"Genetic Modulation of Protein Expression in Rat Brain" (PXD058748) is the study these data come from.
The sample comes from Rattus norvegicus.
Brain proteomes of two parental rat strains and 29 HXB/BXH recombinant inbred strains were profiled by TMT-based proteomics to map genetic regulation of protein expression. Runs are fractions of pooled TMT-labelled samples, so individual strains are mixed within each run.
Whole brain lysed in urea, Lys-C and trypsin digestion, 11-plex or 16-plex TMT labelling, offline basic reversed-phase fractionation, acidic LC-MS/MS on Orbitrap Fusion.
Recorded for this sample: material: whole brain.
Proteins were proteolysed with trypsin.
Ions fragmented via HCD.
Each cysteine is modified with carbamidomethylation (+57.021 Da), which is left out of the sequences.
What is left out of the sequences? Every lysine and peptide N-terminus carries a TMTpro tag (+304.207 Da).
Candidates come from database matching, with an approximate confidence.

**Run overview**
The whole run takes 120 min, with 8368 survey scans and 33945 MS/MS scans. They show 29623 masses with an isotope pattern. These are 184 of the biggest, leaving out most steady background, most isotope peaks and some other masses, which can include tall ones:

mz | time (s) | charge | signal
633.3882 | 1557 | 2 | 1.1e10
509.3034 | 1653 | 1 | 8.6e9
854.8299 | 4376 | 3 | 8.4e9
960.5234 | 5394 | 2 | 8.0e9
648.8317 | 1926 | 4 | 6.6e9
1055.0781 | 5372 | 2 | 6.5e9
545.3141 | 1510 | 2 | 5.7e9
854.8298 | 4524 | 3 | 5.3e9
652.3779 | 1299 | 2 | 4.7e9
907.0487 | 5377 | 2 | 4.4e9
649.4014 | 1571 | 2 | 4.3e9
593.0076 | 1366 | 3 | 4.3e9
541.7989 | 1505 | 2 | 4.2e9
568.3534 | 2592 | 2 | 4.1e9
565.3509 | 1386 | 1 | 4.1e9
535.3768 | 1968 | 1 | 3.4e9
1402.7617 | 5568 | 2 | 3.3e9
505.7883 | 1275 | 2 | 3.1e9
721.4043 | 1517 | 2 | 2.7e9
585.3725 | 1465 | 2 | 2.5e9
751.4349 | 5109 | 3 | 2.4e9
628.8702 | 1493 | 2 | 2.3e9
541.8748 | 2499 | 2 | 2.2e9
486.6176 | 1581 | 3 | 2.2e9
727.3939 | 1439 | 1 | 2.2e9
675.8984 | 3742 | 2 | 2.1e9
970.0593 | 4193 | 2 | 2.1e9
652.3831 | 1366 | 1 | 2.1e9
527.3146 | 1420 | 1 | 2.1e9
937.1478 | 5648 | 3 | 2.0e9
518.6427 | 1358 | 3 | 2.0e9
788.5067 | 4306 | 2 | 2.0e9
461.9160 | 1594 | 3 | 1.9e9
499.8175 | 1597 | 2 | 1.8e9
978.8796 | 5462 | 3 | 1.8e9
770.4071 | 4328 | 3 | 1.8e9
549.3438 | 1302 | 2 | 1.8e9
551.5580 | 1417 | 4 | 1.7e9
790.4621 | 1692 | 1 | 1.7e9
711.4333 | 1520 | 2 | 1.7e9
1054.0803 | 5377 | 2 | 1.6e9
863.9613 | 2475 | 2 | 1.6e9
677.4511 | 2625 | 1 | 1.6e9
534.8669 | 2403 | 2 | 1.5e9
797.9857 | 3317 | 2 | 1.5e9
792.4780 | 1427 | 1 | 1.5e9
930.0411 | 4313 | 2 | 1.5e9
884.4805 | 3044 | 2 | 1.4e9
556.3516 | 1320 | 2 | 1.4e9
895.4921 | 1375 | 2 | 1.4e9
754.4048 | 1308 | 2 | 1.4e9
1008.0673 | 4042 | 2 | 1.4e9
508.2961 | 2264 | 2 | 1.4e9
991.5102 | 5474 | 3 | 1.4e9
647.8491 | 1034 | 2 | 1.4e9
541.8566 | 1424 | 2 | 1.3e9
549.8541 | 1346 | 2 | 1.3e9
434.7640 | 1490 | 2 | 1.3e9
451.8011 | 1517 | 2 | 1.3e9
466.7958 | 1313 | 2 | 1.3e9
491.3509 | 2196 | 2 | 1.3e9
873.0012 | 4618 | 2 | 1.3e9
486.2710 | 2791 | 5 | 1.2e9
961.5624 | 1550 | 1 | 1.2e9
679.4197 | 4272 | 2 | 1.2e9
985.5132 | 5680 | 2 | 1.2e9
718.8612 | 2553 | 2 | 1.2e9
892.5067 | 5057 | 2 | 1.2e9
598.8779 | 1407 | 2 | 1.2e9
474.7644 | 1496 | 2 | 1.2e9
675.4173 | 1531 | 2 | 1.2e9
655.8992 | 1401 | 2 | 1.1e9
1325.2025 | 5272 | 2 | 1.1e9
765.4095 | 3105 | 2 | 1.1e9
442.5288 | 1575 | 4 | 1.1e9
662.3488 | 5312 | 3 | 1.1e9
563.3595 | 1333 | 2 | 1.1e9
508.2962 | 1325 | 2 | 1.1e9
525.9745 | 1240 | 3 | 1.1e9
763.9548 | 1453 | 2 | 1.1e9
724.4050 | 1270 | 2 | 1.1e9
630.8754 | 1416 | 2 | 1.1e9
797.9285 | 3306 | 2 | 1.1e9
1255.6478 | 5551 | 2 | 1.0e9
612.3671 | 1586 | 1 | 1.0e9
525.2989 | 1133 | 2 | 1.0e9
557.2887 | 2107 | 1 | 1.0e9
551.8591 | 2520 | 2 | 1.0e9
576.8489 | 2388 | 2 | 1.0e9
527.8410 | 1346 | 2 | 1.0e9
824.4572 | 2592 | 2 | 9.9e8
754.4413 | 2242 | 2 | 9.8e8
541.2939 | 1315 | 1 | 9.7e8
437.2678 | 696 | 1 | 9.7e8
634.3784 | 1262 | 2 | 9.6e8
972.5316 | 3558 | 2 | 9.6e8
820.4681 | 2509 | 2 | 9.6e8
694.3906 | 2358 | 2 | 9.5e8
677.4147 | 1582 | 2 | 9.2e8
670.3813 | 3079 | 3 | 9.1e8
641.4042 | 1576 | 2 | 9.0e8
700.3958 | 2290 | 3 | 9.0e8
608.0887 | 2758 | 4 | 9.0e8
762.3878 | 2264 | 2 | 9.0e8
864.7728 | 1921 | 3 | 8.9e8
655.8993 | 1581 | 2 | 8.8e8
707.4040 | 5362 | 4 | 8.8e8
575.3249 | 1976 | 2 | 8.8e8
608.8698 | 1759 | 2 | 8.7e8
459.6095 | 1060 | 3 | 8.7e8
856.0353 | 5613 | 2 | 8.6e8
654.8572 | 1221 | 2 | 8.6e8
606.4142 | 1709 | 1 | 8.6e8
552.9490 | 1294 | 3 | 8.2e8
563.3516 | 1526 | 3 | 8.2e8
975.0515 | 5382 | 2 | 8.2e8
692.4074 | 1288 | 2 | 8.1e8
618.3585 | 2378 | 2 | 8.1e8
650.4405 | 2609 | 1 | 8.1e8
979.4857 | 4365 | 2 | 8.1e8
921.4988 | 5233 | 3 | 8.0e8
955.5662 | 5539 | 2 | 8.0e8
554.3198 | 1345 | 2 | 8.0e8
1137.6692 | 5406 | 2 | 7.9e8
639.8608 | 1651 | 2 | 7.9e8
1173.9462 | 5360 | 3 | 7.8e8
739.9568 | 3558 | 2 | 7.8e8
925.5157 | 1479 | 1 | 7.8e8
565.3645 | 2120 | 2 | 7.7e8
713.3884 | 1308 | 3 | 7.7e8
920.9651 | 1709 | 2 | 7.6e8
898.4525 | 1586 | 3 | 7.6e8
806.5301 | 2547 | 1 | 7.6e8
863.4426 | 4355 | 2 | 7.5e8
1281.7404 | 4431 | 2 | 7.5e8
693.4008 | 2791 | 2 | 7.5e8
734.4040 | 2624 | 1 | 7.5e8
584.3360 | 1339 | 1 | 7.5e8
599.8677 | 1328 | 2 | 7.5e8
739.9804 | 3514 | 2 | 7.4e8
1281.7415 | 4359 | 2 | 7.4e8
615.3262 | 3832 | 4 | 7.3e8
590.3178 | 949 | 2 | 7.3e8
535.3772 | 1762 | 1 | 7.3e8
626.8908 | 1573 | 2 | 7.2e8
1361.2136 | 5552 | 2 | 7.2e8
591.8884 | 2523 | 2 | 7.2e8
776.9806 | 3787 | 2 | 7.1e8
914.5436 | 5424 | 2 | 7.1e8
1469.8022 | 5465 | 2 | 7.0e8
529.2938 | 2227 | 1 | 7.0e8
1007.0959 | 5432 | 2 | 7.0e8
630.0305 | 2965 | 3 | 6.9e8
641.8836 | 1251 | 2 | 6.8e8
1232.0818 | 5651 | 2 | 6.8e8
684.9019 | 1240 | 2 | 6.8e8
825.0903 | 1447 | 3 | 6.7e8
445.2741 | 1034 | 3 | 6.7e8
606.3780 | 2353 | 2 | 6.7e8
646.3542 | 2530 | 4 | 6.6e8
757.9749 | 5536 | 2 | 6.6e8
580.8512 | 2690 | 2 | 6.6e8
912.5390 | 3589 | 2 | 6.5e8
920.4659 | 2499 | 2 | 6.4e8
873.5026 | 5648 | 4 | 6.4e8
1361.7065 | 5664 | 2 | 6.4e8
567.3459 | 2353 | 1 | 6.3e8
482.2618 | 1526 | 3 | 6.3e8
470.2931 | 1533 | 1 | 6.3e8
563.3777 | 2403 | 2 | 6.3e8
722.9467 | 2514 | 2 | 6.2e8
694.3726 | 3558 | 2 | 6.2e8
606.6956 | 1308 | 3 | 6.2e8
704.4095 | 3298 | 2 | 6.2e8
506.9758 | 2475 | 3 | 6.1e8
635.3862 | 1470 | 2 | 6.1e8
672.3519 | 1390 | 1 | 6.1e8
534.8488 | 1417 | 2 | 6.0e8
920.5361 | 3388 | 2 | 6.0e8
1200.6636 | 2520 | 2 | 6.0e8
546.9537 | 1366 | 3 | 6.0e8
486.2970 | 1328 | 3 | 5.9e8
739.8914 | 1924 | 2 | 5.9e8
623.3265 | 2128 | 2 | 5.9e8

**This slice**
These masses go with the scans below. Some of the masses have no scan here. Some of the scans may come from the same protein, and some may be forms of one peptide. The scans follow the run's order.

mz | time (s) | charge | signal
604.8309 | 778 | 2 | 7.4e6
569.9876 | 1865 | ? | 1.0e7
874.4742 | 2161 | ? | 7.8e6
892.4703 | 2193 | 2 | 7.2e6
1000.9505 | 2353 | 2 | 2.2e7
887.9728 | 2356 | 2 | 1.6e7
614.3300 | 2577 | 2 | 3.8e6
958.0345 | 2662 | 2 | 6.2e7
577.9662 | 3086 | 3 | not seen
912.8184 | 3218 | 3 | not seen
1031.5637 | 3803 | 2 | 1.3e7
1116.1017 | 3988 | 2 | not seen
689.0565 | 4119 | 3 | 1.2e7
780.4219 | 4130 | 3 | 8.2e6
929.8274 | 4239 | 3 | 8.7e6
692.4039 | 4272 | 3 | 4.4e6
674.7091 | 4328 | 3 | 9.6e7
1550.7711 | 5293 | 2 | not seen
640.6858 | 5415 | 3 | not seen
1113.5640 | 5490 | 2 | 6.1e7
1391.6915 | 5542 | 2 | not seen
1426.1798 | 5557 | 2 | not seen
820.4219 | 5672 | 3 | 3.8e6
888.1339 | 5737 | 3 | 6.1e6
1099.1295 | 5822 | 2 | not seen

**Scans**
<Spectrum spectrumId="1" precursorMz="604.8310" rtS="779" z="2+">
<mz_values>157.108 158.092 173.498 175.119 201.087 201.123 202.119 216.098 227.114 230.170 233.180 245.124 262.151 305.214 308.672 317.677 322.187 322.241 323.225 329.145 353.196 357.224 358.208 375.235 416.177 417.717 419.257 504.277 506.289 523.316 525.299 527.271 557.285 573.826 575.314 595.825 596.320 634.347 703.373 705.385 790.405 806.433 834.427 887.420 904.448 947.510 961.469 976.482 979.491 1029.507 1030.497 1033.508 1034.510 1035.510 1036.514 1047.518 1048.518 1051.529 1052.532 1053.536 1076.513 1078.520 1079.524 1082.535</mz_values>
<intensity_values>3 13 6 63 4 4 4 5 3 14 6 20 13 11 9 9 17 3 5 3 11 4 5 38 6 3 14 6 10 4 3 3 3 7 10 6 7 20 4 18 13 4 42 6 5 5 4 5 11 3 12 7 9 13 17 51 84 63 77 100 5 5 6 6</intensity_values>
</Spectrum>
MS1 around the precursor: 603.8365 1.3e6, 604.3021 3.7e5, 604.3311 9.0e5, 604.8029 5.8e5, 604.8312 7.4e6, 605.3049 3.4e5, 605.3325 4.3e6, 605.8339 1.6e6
Proposed peptide: NSQAEISR (confidence 99%)
What each peak is: 175.119 -> y1, 262.151 -> y2, 375.235 -> y3, 504.277 -> y4, 575.314 -> y5, 703.373 -> y6, 790.405 -> y7, 419.257 -> b1, 506.289 -> b2, 634.347 -> b3, 705.385 -> b4, 834.427 -> b5, 947.510 -> b6, 157.108 -> y1-H2O, 158.092 -> y1-NH3, 245.124 -> y2-NH3, 357.224 -> y3-H2O, 358.208 -> y3-NH3, 806.433 -> a5, 595.825 -> parent-H2O++, 596.320 -> parent-NH3++, 329.145 -> QAE internal, 416.177 -> SQAE internal, 305.214 -> intact tag

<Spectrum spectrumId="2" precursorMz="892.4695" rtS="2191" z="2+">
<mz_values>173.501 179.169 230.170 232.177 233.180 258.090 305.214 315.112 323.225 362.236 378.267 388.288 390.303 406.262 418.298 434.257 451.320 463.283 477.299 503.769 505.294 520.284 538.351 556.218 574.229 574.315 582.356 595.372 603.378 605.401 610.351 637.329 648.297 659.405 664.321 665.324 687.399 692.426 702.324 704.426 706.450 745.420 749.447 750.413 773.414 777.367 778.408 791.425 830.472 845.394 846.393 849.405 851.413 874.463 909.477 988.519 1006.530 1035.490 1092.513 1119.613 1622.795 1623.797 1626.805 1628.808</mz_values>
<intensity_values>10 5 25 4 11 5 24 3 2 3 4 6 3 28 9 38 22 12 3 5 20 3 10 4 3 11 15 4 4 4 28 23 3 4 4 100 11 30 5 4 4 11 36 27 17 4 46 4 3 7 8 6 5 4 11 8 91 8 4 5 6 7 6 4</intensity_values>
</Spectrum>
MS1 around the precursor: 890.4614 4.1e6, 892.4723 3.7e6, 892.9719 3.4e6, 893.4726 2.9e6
Proposed peptide: EACIPCGPGSK (confidence 99%)
What each peak is: 451.320 -> y1, 538.351 -> y2, 595.372 -> y3, 692.426 -> y4, 749.447 -> y5, 909.477 -> y6, 1006.530 -> y7, 503.769 -> y7++, 1119.613 -> y8, 434.257 -> b1, 505.294 -> b2, 665.324 -> b3, 778.408 -> b4, 1035.490 -> b6, 1092.513 -> b7, 988.519 -> y7-H2O, 406.262 -> a1, 477.299 -> a2, 637.329 -> a3, 750.413 -> a4, 258.090 -> PC internal, 315.112 -> PCG internal, 556.218 -> PCGPGS internal, 305.214 -> intact tag

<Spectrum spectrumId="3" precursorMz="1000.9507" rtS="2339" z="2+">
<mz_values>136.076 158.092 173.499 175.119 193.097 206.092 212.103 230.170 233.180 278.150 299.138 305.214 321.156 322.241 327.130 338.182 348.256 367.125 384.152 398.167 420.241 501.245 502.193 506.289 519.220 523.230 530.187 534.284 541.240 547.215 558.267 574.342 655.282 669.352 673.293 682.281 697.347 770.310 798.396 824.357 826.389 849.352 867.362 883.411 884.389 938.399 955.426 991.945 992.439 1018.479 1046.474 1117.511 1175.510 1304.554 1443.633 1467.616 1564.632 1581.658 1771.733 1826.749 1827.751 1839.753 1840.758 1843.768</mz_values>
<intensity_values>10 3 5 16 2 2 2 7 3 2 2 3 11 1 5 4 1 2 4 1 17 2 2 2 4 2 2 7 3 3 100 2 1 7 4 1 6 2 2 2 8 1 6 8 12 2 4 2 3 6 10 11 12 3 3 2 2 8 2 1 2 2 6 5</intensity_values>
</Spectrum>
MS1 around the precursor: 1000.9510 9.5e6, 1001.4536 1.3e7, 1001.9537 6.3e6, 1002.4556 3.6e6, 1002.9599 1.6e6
Proposed peptide: DNYEGYAPNDGYYR (confidence 99%)
What each peak is: 175.119 -> y1, 338.182 -> y2, 501.245 -> y3, 558.267 -> y4, 673.293 -> y5, 884.389 -> y7, 955.426 -> y8, 1175.510 -> y10, 1304.554 -> y11, 1467.616 -> y12, 1581.658 -> y13, 420.241 -> b1, 534.284 -> b2, 697.347 -> b3, 826.389 -> b4, 883.411 -> b5, 1046.474 -> b6, 1117.511 -> b7, 1443.633 -> b10, 158.092 -> y1-NH3, 321.156 -> y2-NH3, 541.240 -> y4-NH3, 655.282 -> y5-H2O, 770.310 -> y6-NH3, 867.362 -> y7-NH3, 938.399 -> y8-NH3, 1564.632 -> y13-NH3, 506.289 -> a2, 669.352 -> a3, 798.396 -> a4, 1018.479 -> a6, 991.945 -> parent-H2O++, 992.439 -> parent-NH3++, 212.103 -> PN internal, 327.130 -> PND internal, 384.152 -> GYY internal, 398.167 -> APND internal, 547.215 -> PNDGY internal, 136.076 -> imm(Y), 305.214 -> intact tag

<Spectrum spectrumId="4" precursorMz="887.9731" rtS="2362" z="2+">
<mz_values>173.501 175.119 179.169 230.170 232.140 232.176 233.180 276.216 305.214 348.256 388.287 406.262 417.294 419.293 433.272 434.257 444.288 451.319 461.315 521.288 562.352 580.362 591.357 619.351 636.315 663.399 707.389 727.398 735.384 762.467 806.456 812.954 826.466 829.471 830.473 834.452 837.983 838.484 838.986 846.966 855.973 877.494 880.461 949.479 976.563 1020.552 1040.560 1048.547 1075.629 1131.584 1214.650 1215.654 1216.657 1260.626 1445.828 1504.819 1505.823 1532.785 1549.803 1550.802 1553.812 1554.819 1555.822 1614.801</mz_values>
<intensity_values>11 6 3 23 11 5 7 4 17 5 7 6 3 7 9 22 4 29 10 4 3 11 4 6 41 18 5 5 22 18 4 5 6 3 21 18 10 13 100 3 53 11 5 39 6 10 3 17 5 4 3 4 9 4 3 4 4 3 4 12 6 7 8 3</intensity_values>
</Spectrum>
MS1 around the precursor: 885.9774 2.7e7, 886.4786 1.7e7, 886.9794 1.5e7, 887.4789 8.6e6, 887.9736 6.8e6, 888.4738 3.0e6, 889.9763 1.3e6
Proposed peptide: ESDVVDVM[+15.9949]EK (confidence 99%)
What each peak is: 451.319 -> y1, 580.362 -> y2, 727.398 -> y3, 826.466 -> y4, 1040.560 -> y6, 434.257 -> b1, 521.288 -> b2, 636.315 -> b3, 735.384 -> b4, 834.452 -> b5, 949.479 -> b6, 1048.547 -> b7, 562.352 -> y2-H2O, 663.399 -> y3-CH4SO, 762.467 -> y4-CH4SO, 877.494 -> y5-CH4SO, 976.563 -> y6-CH4SO, 1075.629 -> y7-CH4SO, 1131.584 -> b8-CH4SO, 1260.626 -> b9-CH4SO, 406.262 -> a1, 707.389 -> a4, 806.456 -> a5, 1020.552 -> a7, 855.973 -> parent-CH4SO++, 305.214 -> intact tag

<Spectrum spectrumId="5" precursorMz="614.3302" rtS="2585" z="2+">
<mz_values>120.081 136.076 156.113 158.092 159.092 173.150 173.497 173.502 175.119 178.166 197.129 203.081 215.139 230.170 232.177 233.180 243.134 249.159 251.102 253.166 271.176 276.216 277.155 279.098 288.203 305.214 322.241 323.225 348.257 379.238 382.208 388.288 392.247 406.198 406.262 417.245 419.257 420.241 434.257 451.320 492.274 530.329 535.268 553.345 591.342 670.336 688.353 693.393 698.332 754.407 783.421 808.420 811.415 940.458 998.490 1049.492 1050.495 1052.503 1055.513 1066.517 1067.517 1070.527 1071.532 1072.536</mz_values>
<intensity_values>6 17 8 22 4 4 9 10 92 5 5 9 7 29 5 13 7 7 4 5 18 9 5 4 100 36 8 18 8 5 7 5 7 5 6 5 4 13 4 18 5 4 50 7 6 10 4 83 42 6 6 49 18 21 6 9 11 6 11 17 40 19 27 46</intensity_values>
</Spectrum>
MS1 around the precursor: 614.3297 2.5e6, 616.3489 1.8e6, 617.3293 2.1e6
Proposed peptide: DDYIELR (confidence 99%)
What each peak is: 175.119 -> y1, 288.203 -> y2, 417.245 -> y3, 530.329 -> y4, 693.393 -> y5, 808.420 -> y6, 420.241 -> b1, 535.268 -> b2, 698.332 -> b3, 811.415 -> b4, 940.458 -> b5, 158.092 -> y1-NH3, 271.176 -> y2-NH3, 392.247 -> a1, 670.336 -> a3, 783.421 -> a4, 215.139 -> IE-CO internal, 243.134 -> IE internal, 249.159 -> YI-CO internal, 251.102 -> DY-CO internal, 277.155 -> YI internal, 279.098 -> DY internal, 406.198 -> YIE internal, 136.076 -> imm(Y), 305.214 -> intact tag

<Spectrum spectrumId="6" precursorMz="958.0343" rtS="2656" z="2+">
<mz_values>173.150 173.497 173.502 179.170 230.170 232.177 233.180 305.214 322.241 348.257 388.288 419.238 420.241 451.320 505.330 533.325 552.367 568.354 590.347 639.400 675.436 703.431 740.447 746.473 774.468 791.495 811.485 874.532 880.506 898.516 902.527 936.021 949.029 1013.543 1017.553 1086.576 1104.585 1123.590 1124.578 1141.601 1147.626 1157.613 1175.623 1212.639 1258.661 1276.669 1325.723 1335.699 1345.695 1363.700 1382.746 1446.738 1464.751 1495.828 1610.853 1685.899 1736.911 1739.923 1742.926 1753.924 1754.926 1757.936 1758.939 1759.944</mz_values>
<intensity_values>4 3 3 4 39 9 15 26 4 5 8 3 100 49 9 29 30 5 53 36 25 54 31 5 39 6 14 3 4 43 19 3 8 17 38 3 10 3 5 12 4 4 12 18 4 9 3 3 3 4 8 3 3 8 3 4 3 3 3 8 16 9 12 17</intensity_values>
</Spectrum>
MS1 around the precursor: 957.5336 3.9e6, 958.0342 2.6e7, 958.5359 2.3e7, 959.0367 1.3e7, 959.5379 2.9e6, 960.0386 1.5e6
Proposed peptide: DLGLAQDSATSTK (confidence 99%)
What each peak is: 451.320 -> y1, 552.367 -> y2, 639.400 -> y3, 740.447 -> y4, 811.485 -> y5, 898.516 -> y6, 1013.543 -> y7, 1141.601 -> y8, 1212.639 -> y9, 1325.723 -> y10, 1382.746 -> y11, 1495.828 -> y12, 420.241 -> b1, 533.325 -> b2, 590.347 -> b3, 703.431 -> b4, 774.468 -> b5, 902.527 -> b6, 1017.553 -> b7, 1104.585 -> b8, 1175.623 -> b9, 1276.669 -> b10, 1363.700 -> b11, 1464.751 -> b12, 880.506 -> y6-H2O, 1123.590 -> y8-H2O, 1124.578 -> y8-NH3, 1086.576 -> b8-H2O, 1157.613 -> b9-H2O, 1258.661 -> b10-H2O, 1345.695 -> b11-H2O, 1446.738 -> b12-H2O, 505.330 -> a2, 675.436 -> a4, 746.473 -> a5, 874.532 -> a6, 1147.626 -> a9, 1335.699 -> a11, 949.029 -> parent-H2O++, 305.214 -> intact tag

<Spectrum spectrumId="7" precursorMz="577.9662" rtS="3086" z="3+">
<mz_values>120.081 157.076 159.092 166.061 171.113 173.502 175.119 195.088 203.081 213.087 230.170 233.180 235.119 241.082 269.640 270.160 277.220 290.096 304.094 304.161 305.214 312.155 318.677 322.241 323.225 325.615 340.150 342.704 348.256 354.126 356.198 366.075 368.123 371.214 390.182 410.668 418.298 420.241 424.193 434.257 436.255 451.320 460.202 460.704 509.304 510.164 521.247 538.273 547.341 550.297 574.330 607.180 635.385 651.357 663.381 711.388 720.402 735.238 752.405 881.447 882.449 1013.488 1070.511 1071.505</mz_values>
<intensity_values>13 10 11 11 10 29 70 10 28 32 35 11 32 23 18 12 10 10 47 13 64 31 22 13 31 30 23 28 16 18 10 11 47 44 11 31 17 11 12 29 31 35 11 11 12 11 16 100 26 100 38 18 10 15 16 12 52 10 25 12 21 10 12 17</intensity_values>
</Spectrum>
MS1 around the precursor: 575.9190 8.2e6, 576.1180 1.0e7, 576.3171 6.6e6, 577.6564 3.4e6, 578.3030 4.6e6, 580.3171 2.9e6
Proposed peptide: MNIGMETLPHER (confidence 99%)
What each peak is: 175.119 -> y1, 304.161 -> y2, 538.273 -> y4, 269.640 -> y4++, 651.357 -> y5, 752.405 -> y6, 881.447 -> y7, 436.255 -> b1, 550.297 -> b2, 663.381 -> b3, 720.402 -> b4, 424.193 -> y3-NH3, 521.247 -> y4-NH3, 635.385 -> a3, 305.214 -> intact tag

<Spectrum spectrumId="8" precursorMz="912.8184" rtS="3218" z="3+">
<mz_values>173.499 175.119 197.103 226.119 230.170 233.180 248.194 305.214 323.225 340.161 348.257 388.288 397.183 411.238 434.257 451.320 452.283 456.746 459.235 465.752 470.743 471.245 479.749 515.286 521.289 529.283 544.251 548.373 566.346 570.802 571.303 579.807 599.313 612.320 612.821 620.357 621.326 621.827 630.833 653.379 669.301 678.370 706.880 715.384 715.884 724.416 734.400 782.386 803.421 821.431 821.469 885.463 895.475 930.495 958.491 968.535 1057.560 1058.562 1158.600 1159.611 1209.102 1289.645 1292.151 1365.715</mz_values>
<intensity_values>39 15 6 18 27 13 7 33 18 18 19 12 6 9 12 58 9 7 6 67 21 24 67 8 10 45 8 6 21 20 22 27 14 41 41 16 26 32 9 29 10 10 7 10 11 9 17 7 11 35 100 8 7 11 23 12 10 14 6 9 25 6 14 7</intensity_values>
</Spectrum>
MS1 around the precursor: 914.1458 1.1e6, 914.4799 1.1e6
Proposed peptide: ESVNSHVTTLGPQNFPASDK (confidence 99%)
What each peak is: 451.320 -> y1, 566.346 -> y2, 653.379 -> y3, 724.416 -> y4, 821.469 -> y5, 411.238 -> y5++, 968.535 -> y6, 434.257 -> b1, 521.289 -> b2, 620.357 -> b3, 734.400 -> b4, 821.431 -> b5, 958.491 -> b6, 479.749 -> b6++, 1057.560 -> b7, 529.283 -> b7++, 1158.600 -> b8, 579.807 -> b8++, 715.384 -> b11++, 803.421 -> b5-H2O, 470.743 -> b6-H2O++, 570.802 -> b8-H2O++, 621.326 -> b9-H2O++, 930.495 -> a6, 226.119 -> PQ internal, 340.161 -> PQN internal, 397.183 -> GPQN internal, 305.214 -> intact tag, 471.245 -> b6-H2O++ 13C, 571.303 -> b8-H2O++ 13C, 621.827 -> b9-H2O++ 13C, 715.884 -> b11++ 13C, 1159.611 -> b8 13C

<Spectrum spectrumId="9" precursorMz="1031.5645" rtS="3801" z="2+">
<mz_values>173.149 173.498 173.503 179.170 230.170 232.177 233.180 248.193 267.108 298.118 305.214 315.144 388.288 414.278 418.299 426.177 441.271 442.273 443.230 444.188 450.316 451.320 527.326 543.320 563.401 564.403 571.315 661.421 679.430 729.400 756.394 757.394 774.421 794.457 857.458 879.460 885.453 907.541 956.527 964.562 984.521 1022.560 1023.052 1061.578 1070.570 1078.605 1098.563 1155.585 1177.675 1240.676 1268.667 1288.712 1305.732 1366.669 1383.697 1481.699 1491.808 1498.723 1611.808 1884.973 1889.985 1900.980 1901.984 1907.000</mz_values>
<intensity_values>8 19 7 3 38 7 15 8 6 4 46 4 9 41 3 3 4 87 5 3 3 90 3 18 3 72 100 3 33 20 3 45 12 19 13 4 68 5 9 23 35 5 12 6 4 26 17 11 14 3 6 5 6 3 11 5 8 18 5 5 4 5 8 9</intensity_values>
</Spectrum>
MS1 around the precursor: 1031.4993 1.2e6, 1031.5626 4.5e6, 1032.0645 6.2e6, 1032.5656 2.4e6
Proposed peptide: HEWQVNGLDDIK (confidence 99%)
What each peak is: 451.320 -> y1, 564.403 -> y2, 679.430 -> y3, 794.457 -> y4, 907.541 -> y5, 964.562 -> y6, 1078.605 -> y7, 1177.675 -> y8, 1305.732 -> y9, 1491.808 -> y10, 442.273 -> b1, 571.315 -> b2, 757.394 -> b3, 885.453 -> b4, 984.521 -> b5, 1098.563 -> b6, 1155.585 -> b7, 1268.667 -> b8, 1383.697 -> b9, 1498.723 -> b10, 1611.808 -> b11, 661.421 -> y3-H2O, 1061.578 -> y7-NH3, 1288.712 -> y9-NH3, 1366.669 -> b9-NH3, 1481.699 -> b10-NH3, 414.278 -> a1, 543.320 -> a2, 729.400 -> a3, 857.458 -> a4, 956.527 -> a5, 1070.570 -> a6, 1240.676 -> a8, 1022.560 -> parent-H2O++, 1023.052 -> parent-NH3++, 315.144 -> WQ internal, 426.177 -> EWQ-H2O internal, 444.188 -> EWQ internal, 305.214 -> intact tag

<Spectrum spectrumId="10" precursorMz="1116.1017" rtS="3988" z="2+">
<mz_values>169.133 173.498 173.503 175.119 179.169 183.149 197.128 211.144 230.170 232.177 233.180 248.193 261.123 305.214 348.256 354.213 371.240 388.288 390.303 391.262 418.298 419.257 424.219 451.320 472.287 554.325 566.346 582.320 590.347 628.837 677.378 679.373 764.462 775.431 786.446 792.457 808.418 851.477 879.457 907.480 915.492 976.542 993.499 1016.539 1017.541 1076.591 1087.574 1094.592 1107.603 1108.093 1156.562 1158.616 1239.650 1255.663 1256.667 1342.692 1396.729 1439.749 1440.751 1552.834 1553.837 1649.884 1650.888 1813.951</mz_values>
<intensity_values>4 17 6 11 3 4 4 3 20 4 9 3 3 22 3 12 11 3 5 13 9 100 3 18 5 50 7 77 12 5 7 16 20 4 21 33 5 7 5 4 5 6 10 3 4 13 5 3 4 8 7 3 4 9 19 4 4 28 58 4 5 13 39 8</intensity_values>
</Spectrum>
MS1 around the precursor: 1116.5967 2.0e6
Proposed peptide: NYPLPSPAATEGGSLTPVR (confidence 99%)
What each peak is: 175.119 -> y1, 371.240 -> y3, 472.287 -> y4, 786.446 -> y8, 915.492 -> y9, 1016.539 -> y10, 1087.574 -> y11, 1158.616 -> y12, 1255.663 -> y13, 1342.692 -> y14, 1439.749 -> y15, 1552.834 -> y16, 1649.884 -> y17, 419.257 -> b1, 582.320 -> b2, 679.373 -> b3, 792.457 -> b4, 976.542 -> b6, 354.213 -> y3-NH3, 775.431 -> b4-NH3, 391.262 -> a1, 554.325 -> a2, 764.462 -> a4, 169.133 -> PV-CO internal, 183.149 -> PL-CO internal, 197.128 -> PV internal, 211.144 -> PL internal, 261.123 -> YP internal, 424.219 -> PSPAA internal, 305.214 -> intact tag, 1553.837 -> y16 13C
Probable co-eluting peptide: LGDSMANYPQGLDDK, 2+, precursor 1116.57. Ions: 451.320 -> y1, 566.346 -> y2, 590.347 -> b3, 677.378 -> b4, 808.418 -> b5, 851.477 -> y5, 879.457 -> b6, 993.499 -> b7, 1076.591 -> y7, 1156.562 -> b8, 1239.650 -> y8

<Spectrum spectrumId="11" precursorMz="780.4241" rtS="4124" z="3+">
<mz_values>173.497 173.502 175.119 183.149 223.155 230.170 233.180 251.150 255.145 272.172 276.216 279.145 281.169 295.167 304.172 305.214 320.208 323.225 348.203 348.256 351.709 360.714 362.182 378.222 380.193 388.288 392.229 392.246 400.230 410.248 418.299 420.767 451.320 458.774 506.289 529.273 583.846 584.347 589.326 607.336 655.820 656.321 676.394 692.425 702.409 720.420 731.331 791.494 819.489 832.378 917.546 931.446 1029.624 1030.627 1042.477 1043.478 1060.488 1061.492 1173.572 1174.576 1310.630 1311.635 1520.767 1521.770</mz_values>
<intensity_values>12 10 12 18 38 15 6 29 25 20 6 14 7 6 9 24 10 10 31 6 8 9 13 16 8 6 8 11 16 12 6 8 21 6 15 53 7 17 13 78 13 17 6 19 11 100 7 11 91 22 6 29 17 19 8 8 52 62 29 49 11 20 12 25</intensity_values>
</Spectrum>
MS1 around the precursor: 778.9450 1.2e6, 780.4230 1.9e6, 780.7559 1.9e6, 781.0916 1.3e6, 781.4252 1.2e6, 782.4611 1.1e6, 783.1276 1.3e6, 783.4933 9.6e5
Proposed peptide: SNTLVPIHIEVTSDEQPR (confidence 99%)
What each peak is: 175.119 -> y1, 272.172 -> y2, 400.230 -> y3, 529.273 -> y4, 731.331 -> y6, 832.378 -> y7, 931.446 -> y8, 1060.488 -> y9, 1173.572 -> y10, 1310.630 -> y11, 655.820 -> y11++, 1520.767 -> y13, 392.246 -> b1, 506.289 -> b2, 607.336 -> b3, 720.420 -> b4, 819.489 -> b5, 1029.624 -> b7, 583.846 -> b8++, 255.145 -> y2-NH3, 1042.477 -> y9-H2O, 589.326 -> b3-H2O, 702.409 -> b4-H2O, 692.425 -> a4, 791.494 -> a5, 223.155 -> IH-CO internal, 251.150 -> IH internal, 348.203 -> PIH internal, 362.182 -> HIE-H2O internal, 380.193 -> HIE internal, 305.214 -> intact tag, 656.321 -> y11++ 13C, 1030.627 -> b7 13C, 1043.478 -> y9-H2O 13C, 1061.492 -> y9 13C

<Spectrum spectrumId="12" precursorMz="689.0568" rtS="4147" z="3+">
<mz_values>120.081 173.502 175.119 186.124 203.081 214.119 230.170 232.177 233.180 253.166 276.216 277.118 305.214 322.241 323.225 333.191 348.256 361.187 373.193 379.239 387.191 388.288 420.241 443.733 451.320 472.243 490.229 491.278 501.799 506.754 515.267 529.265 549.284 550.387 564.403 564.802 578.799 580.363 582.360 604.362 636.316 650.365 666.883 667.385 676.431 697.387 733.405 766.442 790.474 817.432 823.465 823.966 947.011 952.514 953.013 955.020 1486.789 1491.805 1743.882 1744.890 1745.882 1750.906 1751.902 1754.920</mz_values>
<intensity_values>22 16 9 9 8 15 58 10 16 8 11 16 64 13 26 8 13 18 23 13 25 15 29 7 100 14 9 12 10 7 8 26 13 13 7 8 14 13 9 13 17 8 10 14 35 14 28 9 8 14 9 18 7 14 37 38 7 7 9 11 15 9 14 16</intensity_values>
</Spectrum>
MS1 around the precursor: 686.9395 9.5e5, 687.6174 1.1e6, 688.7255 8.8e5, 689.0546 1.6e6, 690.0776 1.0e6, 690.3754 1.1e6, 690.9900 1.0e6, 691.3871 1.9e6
Proposed peptide: DALELRPAEWEK (confidence 99%)
What each peak is: 451.320 -> y1, 580.363 -> y2, 766.442 -> y3, 666.883 -> y8++, 823.465 -> y11++, 420.241 -> b1, 491.278 -> b2, 604.362 -> b3, 733.405 -> b4, 501.799 -> b6++, 650.365 -> b9++, 305.214 -> intact tag, 667.385 -> y8++ 13C

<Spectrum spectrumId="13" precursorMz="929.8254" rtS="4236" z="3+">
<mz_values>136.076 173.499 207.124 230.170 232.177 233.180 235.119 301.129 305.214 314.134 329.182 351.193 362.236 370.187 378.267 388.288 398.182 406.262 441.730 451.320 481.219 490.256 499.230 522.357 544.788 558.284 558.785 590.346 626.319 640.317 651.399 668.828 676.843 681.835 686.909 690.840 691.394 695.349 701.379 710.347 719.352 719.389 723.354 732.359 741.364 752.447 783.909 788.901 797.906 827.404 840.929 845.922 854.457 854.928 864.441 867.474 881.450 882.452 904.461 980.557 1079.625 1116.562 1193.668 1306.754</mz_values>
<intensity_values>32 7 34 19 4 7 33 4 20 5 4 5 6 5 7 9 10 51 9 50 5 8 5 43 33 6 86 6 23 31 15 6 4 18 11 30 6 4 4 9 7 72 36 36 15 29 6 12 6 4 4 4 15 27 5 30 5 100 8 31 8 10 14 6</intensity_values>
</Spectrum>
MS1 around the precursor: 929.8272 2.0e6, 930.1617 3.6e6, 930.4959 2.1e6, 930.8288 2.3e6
Proposed peptide: TPSEYPHYTTINVLDTEAK (confidence 99%)
What each peak is: 451.320 -> y1, 522.357 -> y2, 651.399 -> y3, 752.447 -> y4, 867.474 -> y5, 980.557 -> y6, 1079.625 -> y7, 1193.668 -> y8, 1306.754 -> y9, 406.262 -> b1, 590.346 -> b3, 719.389 -> b4, 882.452 -> b5, 1116.562 -> b7, 558.785 -> b7++, 640.317 -> b8++, 690.840 -> b9++, 741.364 -> b10++, 797.906 -> b11++, 854.928 -> b12++, 904.461 -> b13++, 701.379 -> b4-H2O, 864.441 -> b5-H2O, 681.835 -> b9-H2O++, 732.359 -> b10-H2O++, 788.901 -> b11-H2O++, 845.922 -> b12-H2O++, 378.267 -> a1, 691.394 -> a4, 854.457 -> a5, 207.124 -> PH-CO internal, 235.119 -> PH internal, 301.129 -> HY internal, 314.134 -> PSE internal, 329.182 -> TIN internal, 398.182 -> YPH internal, 499.230 -> PHYT internal, 136.076 -> imm(Y), 305.214 -> intact tag

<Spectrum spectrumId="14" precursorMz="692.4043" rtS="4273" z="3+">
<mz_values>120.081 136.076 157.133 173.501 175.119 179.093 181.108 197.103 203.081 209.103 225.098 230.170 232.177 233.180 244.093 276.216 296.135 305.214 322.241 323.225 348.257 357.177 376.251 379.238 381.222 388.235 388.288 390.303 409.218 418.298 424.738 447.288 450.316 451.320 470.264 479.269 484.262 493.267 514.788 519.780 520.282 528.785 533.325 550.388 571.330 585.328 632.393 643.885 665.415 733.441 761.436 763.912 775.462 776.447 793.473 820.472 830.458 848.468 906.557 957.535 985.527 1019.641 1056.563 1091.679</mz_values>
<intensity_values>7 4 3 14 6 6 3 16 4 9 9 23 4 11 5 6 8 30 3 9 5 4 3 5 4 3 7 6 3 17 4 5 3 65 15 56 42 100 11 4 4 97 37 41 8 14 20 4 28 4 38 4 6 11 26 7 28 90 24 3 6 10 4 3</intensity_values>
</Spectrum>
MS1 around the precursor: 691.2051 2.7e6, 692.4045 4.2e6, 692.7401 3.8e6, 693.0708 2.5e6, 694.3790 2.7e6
Proposed peptide: LDVESHAIIQDVK (confidence 99%)
What each peak is: 451.320 -> y1, 550.388 -> y2, 665.415 -> y3, 793.473 -> y4, 906.557 -> y5, 1019.641 -> y6, 418.298 -> b1, 533.325 -> b2, 632.393 -> b3, 761.436 -> b4, 848.468 -> b5, 985.527 -> b6, 493.267 -> b6++, 1056.563 -> b7, 528.785 -> b7++, 585.328 -> b8++, 775.462 -> y4-H2O, 776.447 -> y4-NH3, 388.235 -> y4-H2O++, 830.458 -> b5-H2O, 484.262 -> b6-H2O++, 519.780 -> b7-H2O++, 390.303 -> a1, 733.441 -> a4, 820.472 -> a5, 957.535 -> a6, 181.108 -> HA-CO internal, 197.103 -> SH-CO internal, 209.103 -> HA internal, 225.098 -> SH internal, 244.093 -> QD internal, 296.135 -> SHA internal, 357.177 -> IQD internal, 409.218 -> SHAI internal, 470.264 -> IIQD internal, 305.214 -> intact tag, 520.282 -> b7-H2O++ 13C

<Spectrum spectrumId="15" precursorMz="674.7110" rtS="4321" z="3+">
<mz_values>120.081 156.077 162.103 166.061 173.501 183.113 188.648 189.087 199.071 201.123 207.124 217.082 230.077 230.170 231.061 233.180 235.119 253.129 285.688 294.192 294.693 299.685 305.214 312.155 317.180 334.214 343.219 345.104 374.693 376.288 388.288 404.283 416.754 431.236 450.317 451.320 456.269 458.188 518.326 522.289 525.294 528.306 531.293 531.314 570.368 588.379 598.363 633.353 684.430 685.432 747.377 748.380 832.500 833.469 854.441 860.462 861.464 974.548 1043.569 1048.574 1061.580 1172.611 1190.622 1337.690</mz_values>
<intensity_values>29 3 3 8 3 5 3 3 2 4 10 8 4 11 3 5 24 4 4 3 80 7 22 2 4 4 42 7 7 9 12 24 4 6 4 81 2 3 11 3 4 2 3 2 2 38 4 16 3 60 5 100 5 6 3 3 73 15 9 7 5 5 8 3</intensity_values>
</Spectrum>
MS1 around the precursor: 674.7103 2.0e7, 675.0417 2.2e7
Proposed peptide: VNDDLISEFPHK (confidence 99%)
What each peak is: 451.320 -> y1, 588.379 -> y2, 294.693 -> y2++, 685.432 -> y3, 343.219 -> y3++, 832.500 -> y4, 416.754 -> y4++, 1048.574 -> y6, 404.283 -> b1, 518.326 -> b2, 633.353 -> b3, 748.380 -> b4, 861.464 -> b5, 974.548 -> b6, 1061.580 -> b7, 1190.622 -> b8, 1337.690 -> b9, 570.368 -> y2-H2O, 1043.569 -> b7-H2O, 1172.611 -> b8-H2O, 376.288 -> a1, 833.469 -> a5, 183.113 -> IS-H2O internal, 189.087 -> SE-CO internal, 199.071 -> SE-H2O internal, 201.123 -> IS internal, 207.124 -> PH-CO internal, 217.082 -> SE internal, 230.077 -> ND internal, 231.061 -> DD internal, 235.119 -> PH internal, 345.104 -> NDD internal, 458.188 -> NDDL internal, 120.081 -> imm(F), 305.214 -> intact tag

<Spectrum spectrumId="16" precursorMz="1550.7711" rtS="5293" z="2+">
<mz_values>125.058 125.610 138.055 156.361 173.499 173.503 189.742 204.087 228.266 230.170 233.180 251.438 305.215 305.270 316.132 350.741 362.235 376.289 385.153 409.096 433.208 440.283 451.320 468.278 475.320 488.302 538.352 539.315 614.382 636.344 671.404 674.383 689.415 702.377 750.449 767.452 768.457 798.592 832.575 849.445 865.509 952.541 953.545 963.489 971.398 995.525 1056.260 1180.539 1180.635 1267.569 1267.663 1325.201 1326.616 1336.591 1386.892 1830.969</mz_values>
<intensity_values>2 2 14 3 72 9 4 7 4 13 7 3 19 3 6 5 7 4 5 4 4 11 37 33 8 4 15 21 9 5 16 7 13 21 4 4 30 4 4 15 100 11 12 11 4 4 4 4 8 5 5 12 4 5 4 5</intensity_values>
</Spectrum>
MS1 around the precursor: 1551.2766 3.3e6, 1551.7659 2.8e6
Proposed peptide: YAYFNGCSSPTAPLSPMSPPGYK (confidence 99%)
What each peak is: 451.320 -> y1, 614.382 -> y2, 671.404 -> y3, 768.457 -> y4, 865.509 -> y5, 952.541 -> y6, 1180.635 -> y8, 1267.663 -> y9, 468.278 -> b1, 539.315 -> b2, 702.377 -> b3, 849.445 -> b4, 963.489 -> b5, 1180.539 -> b7, 1267.569 -> b8, 750.449 -> y4-H2O, 1336.591 -> b9-H2O, 440.283 -> a1, 674.383 -> a3, 316.132 -> SPM internal, 305.215 -> intact tag, 953.545 -> y6 13C

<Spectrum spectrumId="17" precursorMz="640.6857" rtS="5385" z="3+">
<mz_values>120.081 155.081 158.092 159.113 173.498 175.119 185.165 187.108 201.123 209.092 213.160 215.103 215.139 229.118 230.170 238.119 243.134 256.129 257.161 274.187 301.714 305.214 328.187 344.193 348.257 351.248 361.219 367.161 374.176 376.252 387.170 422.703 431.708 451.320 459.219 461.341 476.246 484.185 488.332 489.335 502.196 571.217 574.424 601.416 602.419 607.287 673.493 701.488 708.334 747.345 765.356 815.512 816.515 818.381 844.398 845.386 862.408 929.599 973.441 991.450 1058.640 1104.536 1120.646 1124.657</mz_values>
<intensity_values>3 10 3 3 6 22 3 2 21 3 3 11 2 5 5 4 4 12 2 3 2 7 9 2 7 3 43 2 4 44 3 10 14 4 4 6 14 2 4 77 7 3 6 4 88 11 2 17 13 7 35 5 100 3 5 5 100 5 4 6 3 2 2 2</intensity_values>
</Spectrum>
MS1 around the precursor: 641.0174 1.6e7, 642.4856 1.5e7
Proposed peptide: AILVDLEPGTMDSVR (confidence 99%)
What each peak is: 175.119 -> y1, 274.187 -> y2, 361.219 -> y3, 476.246 -> y4, 607.287 -> y5, 708.334 -> y6, 765.356 -> y7, 862.408 -> y8, 431.708 -> y8++, 991.450 -> y9, 1104.536 -> y10, 376.252 -> b1, 489.335 -> b2, 602.419 -> b3, 701.488 -> b4, 816.515 -> b5, 929.599 -> b6, 1058.640 -> b7, 158.092 -> y1-NH3, 257.161 -> y2-NH3, 344.193 -> y3-NH3, 459.219 -> y4-NH3, 747.345 -> y7-H2O, 374.176 -> y7-H2O++, 844.398 -> y8-H2O, 845.386 -> y8-NH3, 422.703 -> y8-H2O++, 973.441 -> y9-H2O, 348.257 -> a1, 461.341 -> a2, 574.424 -> a3, 673.493 -> a4, 155.081 -> PG internal, 159.113 -> SV-CO internal, 185.165 -> LV-CO internal, 187.108 -> SV internal, 201.123 -> DL-CO internal, 213.160 -> LV internal, 215.103 -> VD internal, 215.139 -> LE-CO internal, 229.118 -> DL internal, 238.119 -> PGT-H2O internal, 243.134 -> LE internal, 256.129 -> PGT internal, 328.187 -> LVD internal, 387.170 -> PGTM internal, 502.196 -> PGTMD internal, 305.214 -> intact tag

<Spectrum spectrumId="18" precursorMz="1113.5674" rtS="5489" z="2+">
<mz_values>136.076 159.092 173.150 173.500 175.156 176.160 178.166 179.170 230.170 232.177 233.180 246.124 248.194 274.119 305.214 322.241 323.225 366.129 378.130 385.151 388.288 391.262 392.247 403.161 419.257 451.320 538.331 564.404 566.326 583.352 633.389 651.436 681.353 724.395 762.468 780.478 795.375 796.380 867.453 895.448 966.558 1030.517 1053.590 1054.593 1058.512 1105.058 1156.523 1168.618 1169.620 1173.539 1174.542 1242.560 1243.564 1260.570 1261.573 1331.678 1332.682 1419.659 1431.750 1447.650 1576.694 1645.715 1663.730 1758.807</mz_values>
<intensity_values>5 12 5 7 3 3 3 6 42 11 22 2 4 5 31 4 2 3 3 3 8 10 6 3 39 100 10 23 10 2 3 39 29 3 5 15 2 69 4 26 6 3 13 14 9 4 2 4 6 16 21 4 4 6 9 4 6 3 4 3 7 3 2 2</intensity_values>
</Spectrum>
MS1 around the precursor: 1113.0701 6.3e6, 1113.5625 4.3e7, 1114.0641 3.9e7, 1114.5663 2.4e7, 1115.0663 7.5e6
Proposed peptide: NFDDVYDSWESIK (confidence 99%)
What each peak is: 451.320 -> y1, 564.404 -> y2, 651.436 -> y3, 780.478 -> y4, 966.558 -> y5, 1053.590 -> y6, 1168.618 -> y7, 1331.678 -> y8, 419.257 -> b1, 566.326 -> b2, 681.353 -> b3, 796.380 -> b4, 895.448 -> b5, 1058.512 -> b6, 1173.539 -> b7, 1260.570 -> b8, 762.468 -> y4-H2O, 1242.560 -> b8-H2O, 391.262 -> a1, 538.331 -> a2, 867.453 -> a5, 1030.517 -> a6, 1105.058 -> parent-NH3++, 246.124 -> SW-CO internal, 274.119 -> SW internal, 366.129 -> YDS internal, 378.130 -> FDD internal, 385.151 -> SWE-H2O internal, 403.161 -> SWE internal, 136.076 -> imm(Y), 159.092 -> imm(W), 305.214 -> intact tag, 1054.593 -> y6 13C, 1169.620 -> y7 13C, 1174.542 -> b7 13C, 1243.564 -> b8-H2O 13C, 1261.573 -> b8 13C, 1332.682 -> y8 13C

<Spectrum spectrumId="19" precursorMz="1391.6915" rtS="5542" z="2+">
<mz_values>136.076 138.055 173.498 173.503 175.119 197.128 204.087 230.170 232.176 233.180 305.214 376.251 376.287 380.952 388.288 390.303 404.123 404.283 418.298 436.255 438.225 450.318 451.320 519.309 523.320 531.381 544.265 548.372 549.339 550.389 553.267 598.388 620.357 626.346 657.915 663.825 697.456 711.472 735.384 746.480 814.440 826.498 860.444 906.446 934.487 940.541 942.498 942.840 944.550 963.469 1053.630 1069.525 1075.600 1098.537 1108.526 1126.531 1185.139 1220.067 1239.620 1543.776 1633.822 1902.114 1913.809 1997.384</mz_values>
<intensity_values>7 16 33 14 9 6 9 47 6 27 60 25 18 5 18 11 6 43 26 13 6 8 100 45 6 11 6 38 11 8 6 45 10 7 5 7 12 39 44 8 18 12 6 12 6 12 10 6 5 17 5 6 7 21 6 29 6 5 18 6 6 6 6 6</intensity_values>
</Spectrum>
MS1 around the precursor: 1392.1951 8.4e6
Proposed peptide: VDTDGNGYISCNELNDLFK (confidence 99%)
What each peak is: 451.320 -> y1, 598.388 -> y2, 711.472 -> y3, 826.498 -> y4, 940.541 -> y5, 1053.630 -> y6, 1543.776 -> y10, 404.283 -> b1, 519.309 -> b2, 620.357 -> b3, 735.384 -> b4, 906.446 -> b6, 963.469 -> b7, 1126.531 -> b8, 1239.620 -> b9, 1108.526 -> b8-H2O, 376.287 -> a1, 1098.537 -> a8, 404.123 -> CNE internal, 136.076 -> imm(Y), 305.214 -> intact tag

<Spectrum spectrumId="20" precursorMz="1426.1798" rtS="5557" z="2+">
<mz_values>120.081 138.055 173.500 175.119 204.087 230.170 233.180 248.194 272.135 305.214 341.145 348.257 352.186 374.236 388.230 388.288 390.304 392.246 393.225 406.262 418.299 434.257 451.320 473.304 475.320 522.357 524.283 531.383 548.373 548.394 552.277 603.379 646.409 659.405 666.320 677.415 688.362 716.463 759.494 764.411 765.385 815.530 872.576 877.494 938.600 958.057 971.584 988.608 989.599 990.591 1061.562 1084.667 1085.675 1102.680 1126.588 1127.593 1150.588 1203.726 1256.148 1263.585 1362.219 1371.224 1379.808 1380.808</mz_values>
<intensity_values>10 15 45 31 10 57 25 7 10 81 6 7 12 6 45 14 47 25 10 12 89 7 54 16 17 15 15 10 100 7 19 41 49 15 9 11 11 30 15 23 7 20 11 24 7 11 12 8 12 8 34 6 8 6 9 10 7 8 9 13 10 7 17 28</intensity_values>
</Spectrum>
Proposed peptide: SCPTCTDSLLNGDFTIVYDVNR (confidence 90%)
What each peak is: 175.119 -> y1, 388.230 -> y3, 666.320 -> y5, 765.385 -> y6, 1126.588 -> y9, 392.246 -> b1, 552.277 -> b2, 272.135 -> y2-NH3, 524.283 -> a2, 120.081 -> imm(F), 305.214 -> intact tag, 1127.593 -> y9 13C

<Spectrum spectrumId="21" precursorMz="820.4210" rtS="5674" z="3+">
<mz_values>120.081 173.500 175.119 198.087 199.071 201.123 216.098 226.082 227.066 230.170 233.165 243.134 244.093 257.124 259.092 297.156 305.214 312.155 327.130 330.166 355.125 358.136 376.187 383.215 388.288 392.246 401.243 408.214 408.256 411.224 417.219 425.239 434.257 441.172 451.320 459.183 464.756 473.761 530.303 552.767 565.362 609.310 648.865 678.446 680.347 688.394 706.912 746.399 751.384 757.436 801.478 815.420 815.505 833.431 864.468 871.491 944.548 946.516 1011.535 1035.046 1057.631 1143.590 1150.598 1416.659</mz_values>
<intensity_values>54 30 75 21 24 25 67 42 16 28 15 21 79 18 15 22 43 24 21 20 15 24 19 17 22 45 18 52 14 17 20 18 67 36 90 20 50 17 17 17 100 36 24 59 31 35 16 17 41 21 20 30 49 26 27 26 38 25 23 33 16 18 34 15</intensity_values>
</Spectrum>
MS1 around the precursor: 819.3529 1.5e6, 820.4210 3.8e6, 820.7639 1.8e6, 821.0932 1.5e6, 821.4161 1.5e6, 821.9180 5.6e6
Proposed peptide: EPSQSLLEEMFLAAPEAHR (confidence 99%)
What each peak is: 175.119 -> y1, 383.215 -> y3, 609.310 -> y5, 680.347 -> y6, 751.384 -> y7, 864.468 -> y8, 1011.535 -> y9, 434.257 -> b1, 746.399 -> b4, 833.431 -> b5, 946.516 -> b6, 815.420 -> b5-H2O, 120.081 -> imm(F), 305.214 -> intact tag

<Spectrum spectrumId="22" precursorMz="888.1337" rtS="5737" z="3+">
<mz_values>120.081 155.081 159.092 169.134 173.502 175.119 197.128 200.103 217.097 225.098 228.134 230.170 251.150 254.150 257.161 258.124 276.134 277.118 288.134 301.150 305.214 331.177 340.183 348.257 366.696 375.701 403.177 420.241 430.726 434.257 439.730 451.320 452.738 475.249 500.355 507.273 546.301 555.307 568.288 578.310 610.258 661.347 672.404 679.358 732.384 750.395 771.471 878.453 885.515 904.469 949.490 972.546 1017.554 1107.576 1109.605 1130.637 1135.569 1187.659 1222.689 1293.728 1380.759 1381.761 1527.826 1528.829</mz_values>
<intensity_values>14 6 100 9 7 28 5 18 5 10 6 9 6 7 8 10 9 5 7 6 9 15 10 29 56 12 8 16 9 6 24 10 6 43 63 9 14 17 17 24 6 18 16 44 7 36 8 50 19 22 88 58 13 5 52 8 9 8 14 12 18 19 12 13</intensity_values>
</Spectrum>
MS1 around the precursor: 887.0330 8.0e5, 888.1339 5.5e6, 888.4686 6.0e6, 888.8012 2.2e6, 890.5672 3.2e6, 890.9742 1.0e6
Proposed peptide: DSATAQAWFSAIHSNVGDLLVR (confidence 99%)
What each peak is: 175.119 -> y1, 500.355 -> y4, 672.404 -> y6, 771.471 -> y7, 885.515 -> y8, 972.546 -> y9, 1109.605 -> y10, 555.307 -> y10++, 1222.689 -> y11, 1293.728 -> y12, 1380.759 -> y13, 1527.826 -> y14, 420.241 -> b1, 507.273 -> b2, 578.310 -> b3, 679.358 -> b4, 750.395 -> b5, 878.453 -> b6, 949.490 -> b7, 1135.569 -> b8, 257.161 -> y2-NH3, 434.257 -> y8-H2O++, 546.301 -> y10-H2O++, 661.347 -> b4-H2O, 732.384 -> b5-H2O, 1107.576 -> a8, 200.103 -> AQ internal, 225.098 -> HS internal, 251.150 -> IH internal, 258.124 -> AW internal, 301.150 -> TAQ internal, 120.081 -> imm(F), 159.092 -> imm(W), 305.214 -> intact tag, 1381.761 -> y13 13C, 1528.829 -> y14 13C

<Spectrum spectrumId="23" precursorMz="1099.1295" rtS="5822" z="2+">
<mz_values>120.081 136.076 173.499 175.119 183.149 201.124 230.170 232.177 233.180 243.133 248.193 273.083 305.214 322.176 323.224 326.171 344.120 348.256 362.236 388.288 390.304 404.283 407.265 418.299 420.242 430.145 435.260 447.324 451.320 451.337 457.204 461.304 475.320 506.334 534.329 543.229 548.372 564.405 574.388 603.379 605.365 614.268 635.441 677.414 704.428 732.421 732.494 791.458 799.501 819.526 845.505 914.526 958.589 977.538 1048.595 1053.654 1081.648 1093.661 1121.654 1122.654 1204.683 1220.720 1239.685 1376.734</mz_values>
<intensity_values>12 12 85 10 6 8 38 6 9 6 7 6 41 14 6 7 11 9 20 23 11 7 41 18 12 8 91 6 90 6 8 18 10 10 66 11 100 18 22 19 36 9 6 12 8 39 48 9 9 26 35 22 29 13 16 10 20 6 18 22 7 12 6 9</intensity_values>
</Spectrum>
Proposed peptide: GLQEILYVWNEPK (confidence 99%)
What each peak is: 451.320 -> y1, 548.372 -> y2, 677.414 -> y3, 791.458 -> y4, 977.538 -> y5, 362.236 -> b1, 475.320 -> b2, 603.379 -> b3, 732.421 -> b4, 845.505 -> b5, 958.589 -> b6, 1121.654 -> b7, 1220.720 -> b8, 447.324 -> a2, 704.428 -> a4, 1093.661 -> a7, 136.076 -> imm(Y), 305.214 -> intact tag, 1122.654 -> b7 13C

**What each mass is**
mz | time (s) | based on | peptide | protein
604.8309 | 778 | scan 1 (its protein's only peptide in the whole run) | NSQAEISR | Rps6ka5 (rests on one peptide)
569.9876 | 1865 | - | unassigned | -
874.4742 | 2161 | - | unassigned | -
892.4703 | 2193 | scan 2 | EACIPCGPGSK | Elapor2
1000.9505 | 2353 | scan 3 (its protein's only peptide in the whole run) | DNYEGYAPNDGYYR | Sv2b (rests on one peptide)
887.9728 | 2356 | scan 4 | ESDVVDVM[+15.9949]EK | Sorbs2
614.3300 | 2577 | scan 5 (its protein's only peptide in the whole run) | DDYIELR | Dcp2 (rests on one peptide)
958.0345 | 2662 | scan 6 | DLGLAQDSATSTK | Hibadh
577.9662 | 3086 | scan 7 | MNIGMETLPHER | Adgrb3
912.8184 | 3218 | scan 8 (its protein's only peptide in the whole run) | ESVNSHVTTLGPQNFPASDK | Dnajc10 (rests on one peptide)
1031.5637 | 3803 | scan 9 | HEWQVNGLDDIK | Cfl2
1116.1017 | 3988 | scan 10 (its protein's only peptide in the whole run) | NYPLPSPAATEGGSLTPVR | Rptor (rests on one peptide)
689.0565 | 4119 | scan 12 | DALELRPAEWEK | Adgrb3
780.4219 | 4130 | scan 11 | SNTLVPIHIEVTSDEQPR | Sorbs2
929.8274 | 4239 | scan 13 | TPSEYPHYTTINVLDTEAK | Adgrb3
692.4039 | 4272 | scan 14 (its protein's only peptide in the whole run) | LDVESHAIIQDVK | Lyst (rests on one peptide)
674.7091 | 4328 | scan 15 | VNDDLISEFPHK | Dlg3
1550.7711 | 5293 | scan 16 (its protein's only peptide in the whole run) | YAYFNGCSSPTAPLSPMSPPGYK | Gja1 (rests on one peptide)
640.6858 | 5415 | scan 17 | AILVDLEPGTMDSVR | Tubb3 (or a close relative)
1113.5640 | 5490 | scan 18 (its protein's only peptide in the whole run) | NFDDVYDSWESIK | Gla (rests on one peptide)
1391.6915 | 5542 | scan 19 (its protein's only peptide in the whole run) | VDTDGNGYISCNELNDLFK | Lcp1 (rests on one peptide)
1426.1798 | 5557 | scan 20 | SCPTCTDSLLNGDFTIVYDVNR | Itih3
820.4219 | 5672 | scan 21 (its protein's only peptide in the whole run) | EPSQSLLEEMFLAAPEAHR | Cdr2 (rests on one peptide)
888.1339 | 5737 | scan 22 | DSATAQAWFSAIHSNVGDLLVR | Sntb1
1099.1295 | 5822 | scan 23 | GLQEILYVWNEPK | Elapor2

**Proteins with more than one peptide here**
- Scans 2 and 23: 2 peptides of Similar to RIKEN cDNA 9330182L06 (Predicted), isoform CRA_a (Elapor2, A6K224). These scans cover residues 651-661 and 891-903 of its 1027 residues.
- Scans 4 and 11: 2 peptides of Sorbin and SH3 domain-containing protein 2 (Sorbs2, O35413). These scans cover residues 668-685 and 1160-1169 of its 1196 residues.
- Scans 7, 12 and 13: 3 peptides of Adhesion G protein-coupled receptor B3 (Adgrb3, D4A831). These scans cover residues 1328-1339 and 1475-1505 of its 1522 residues.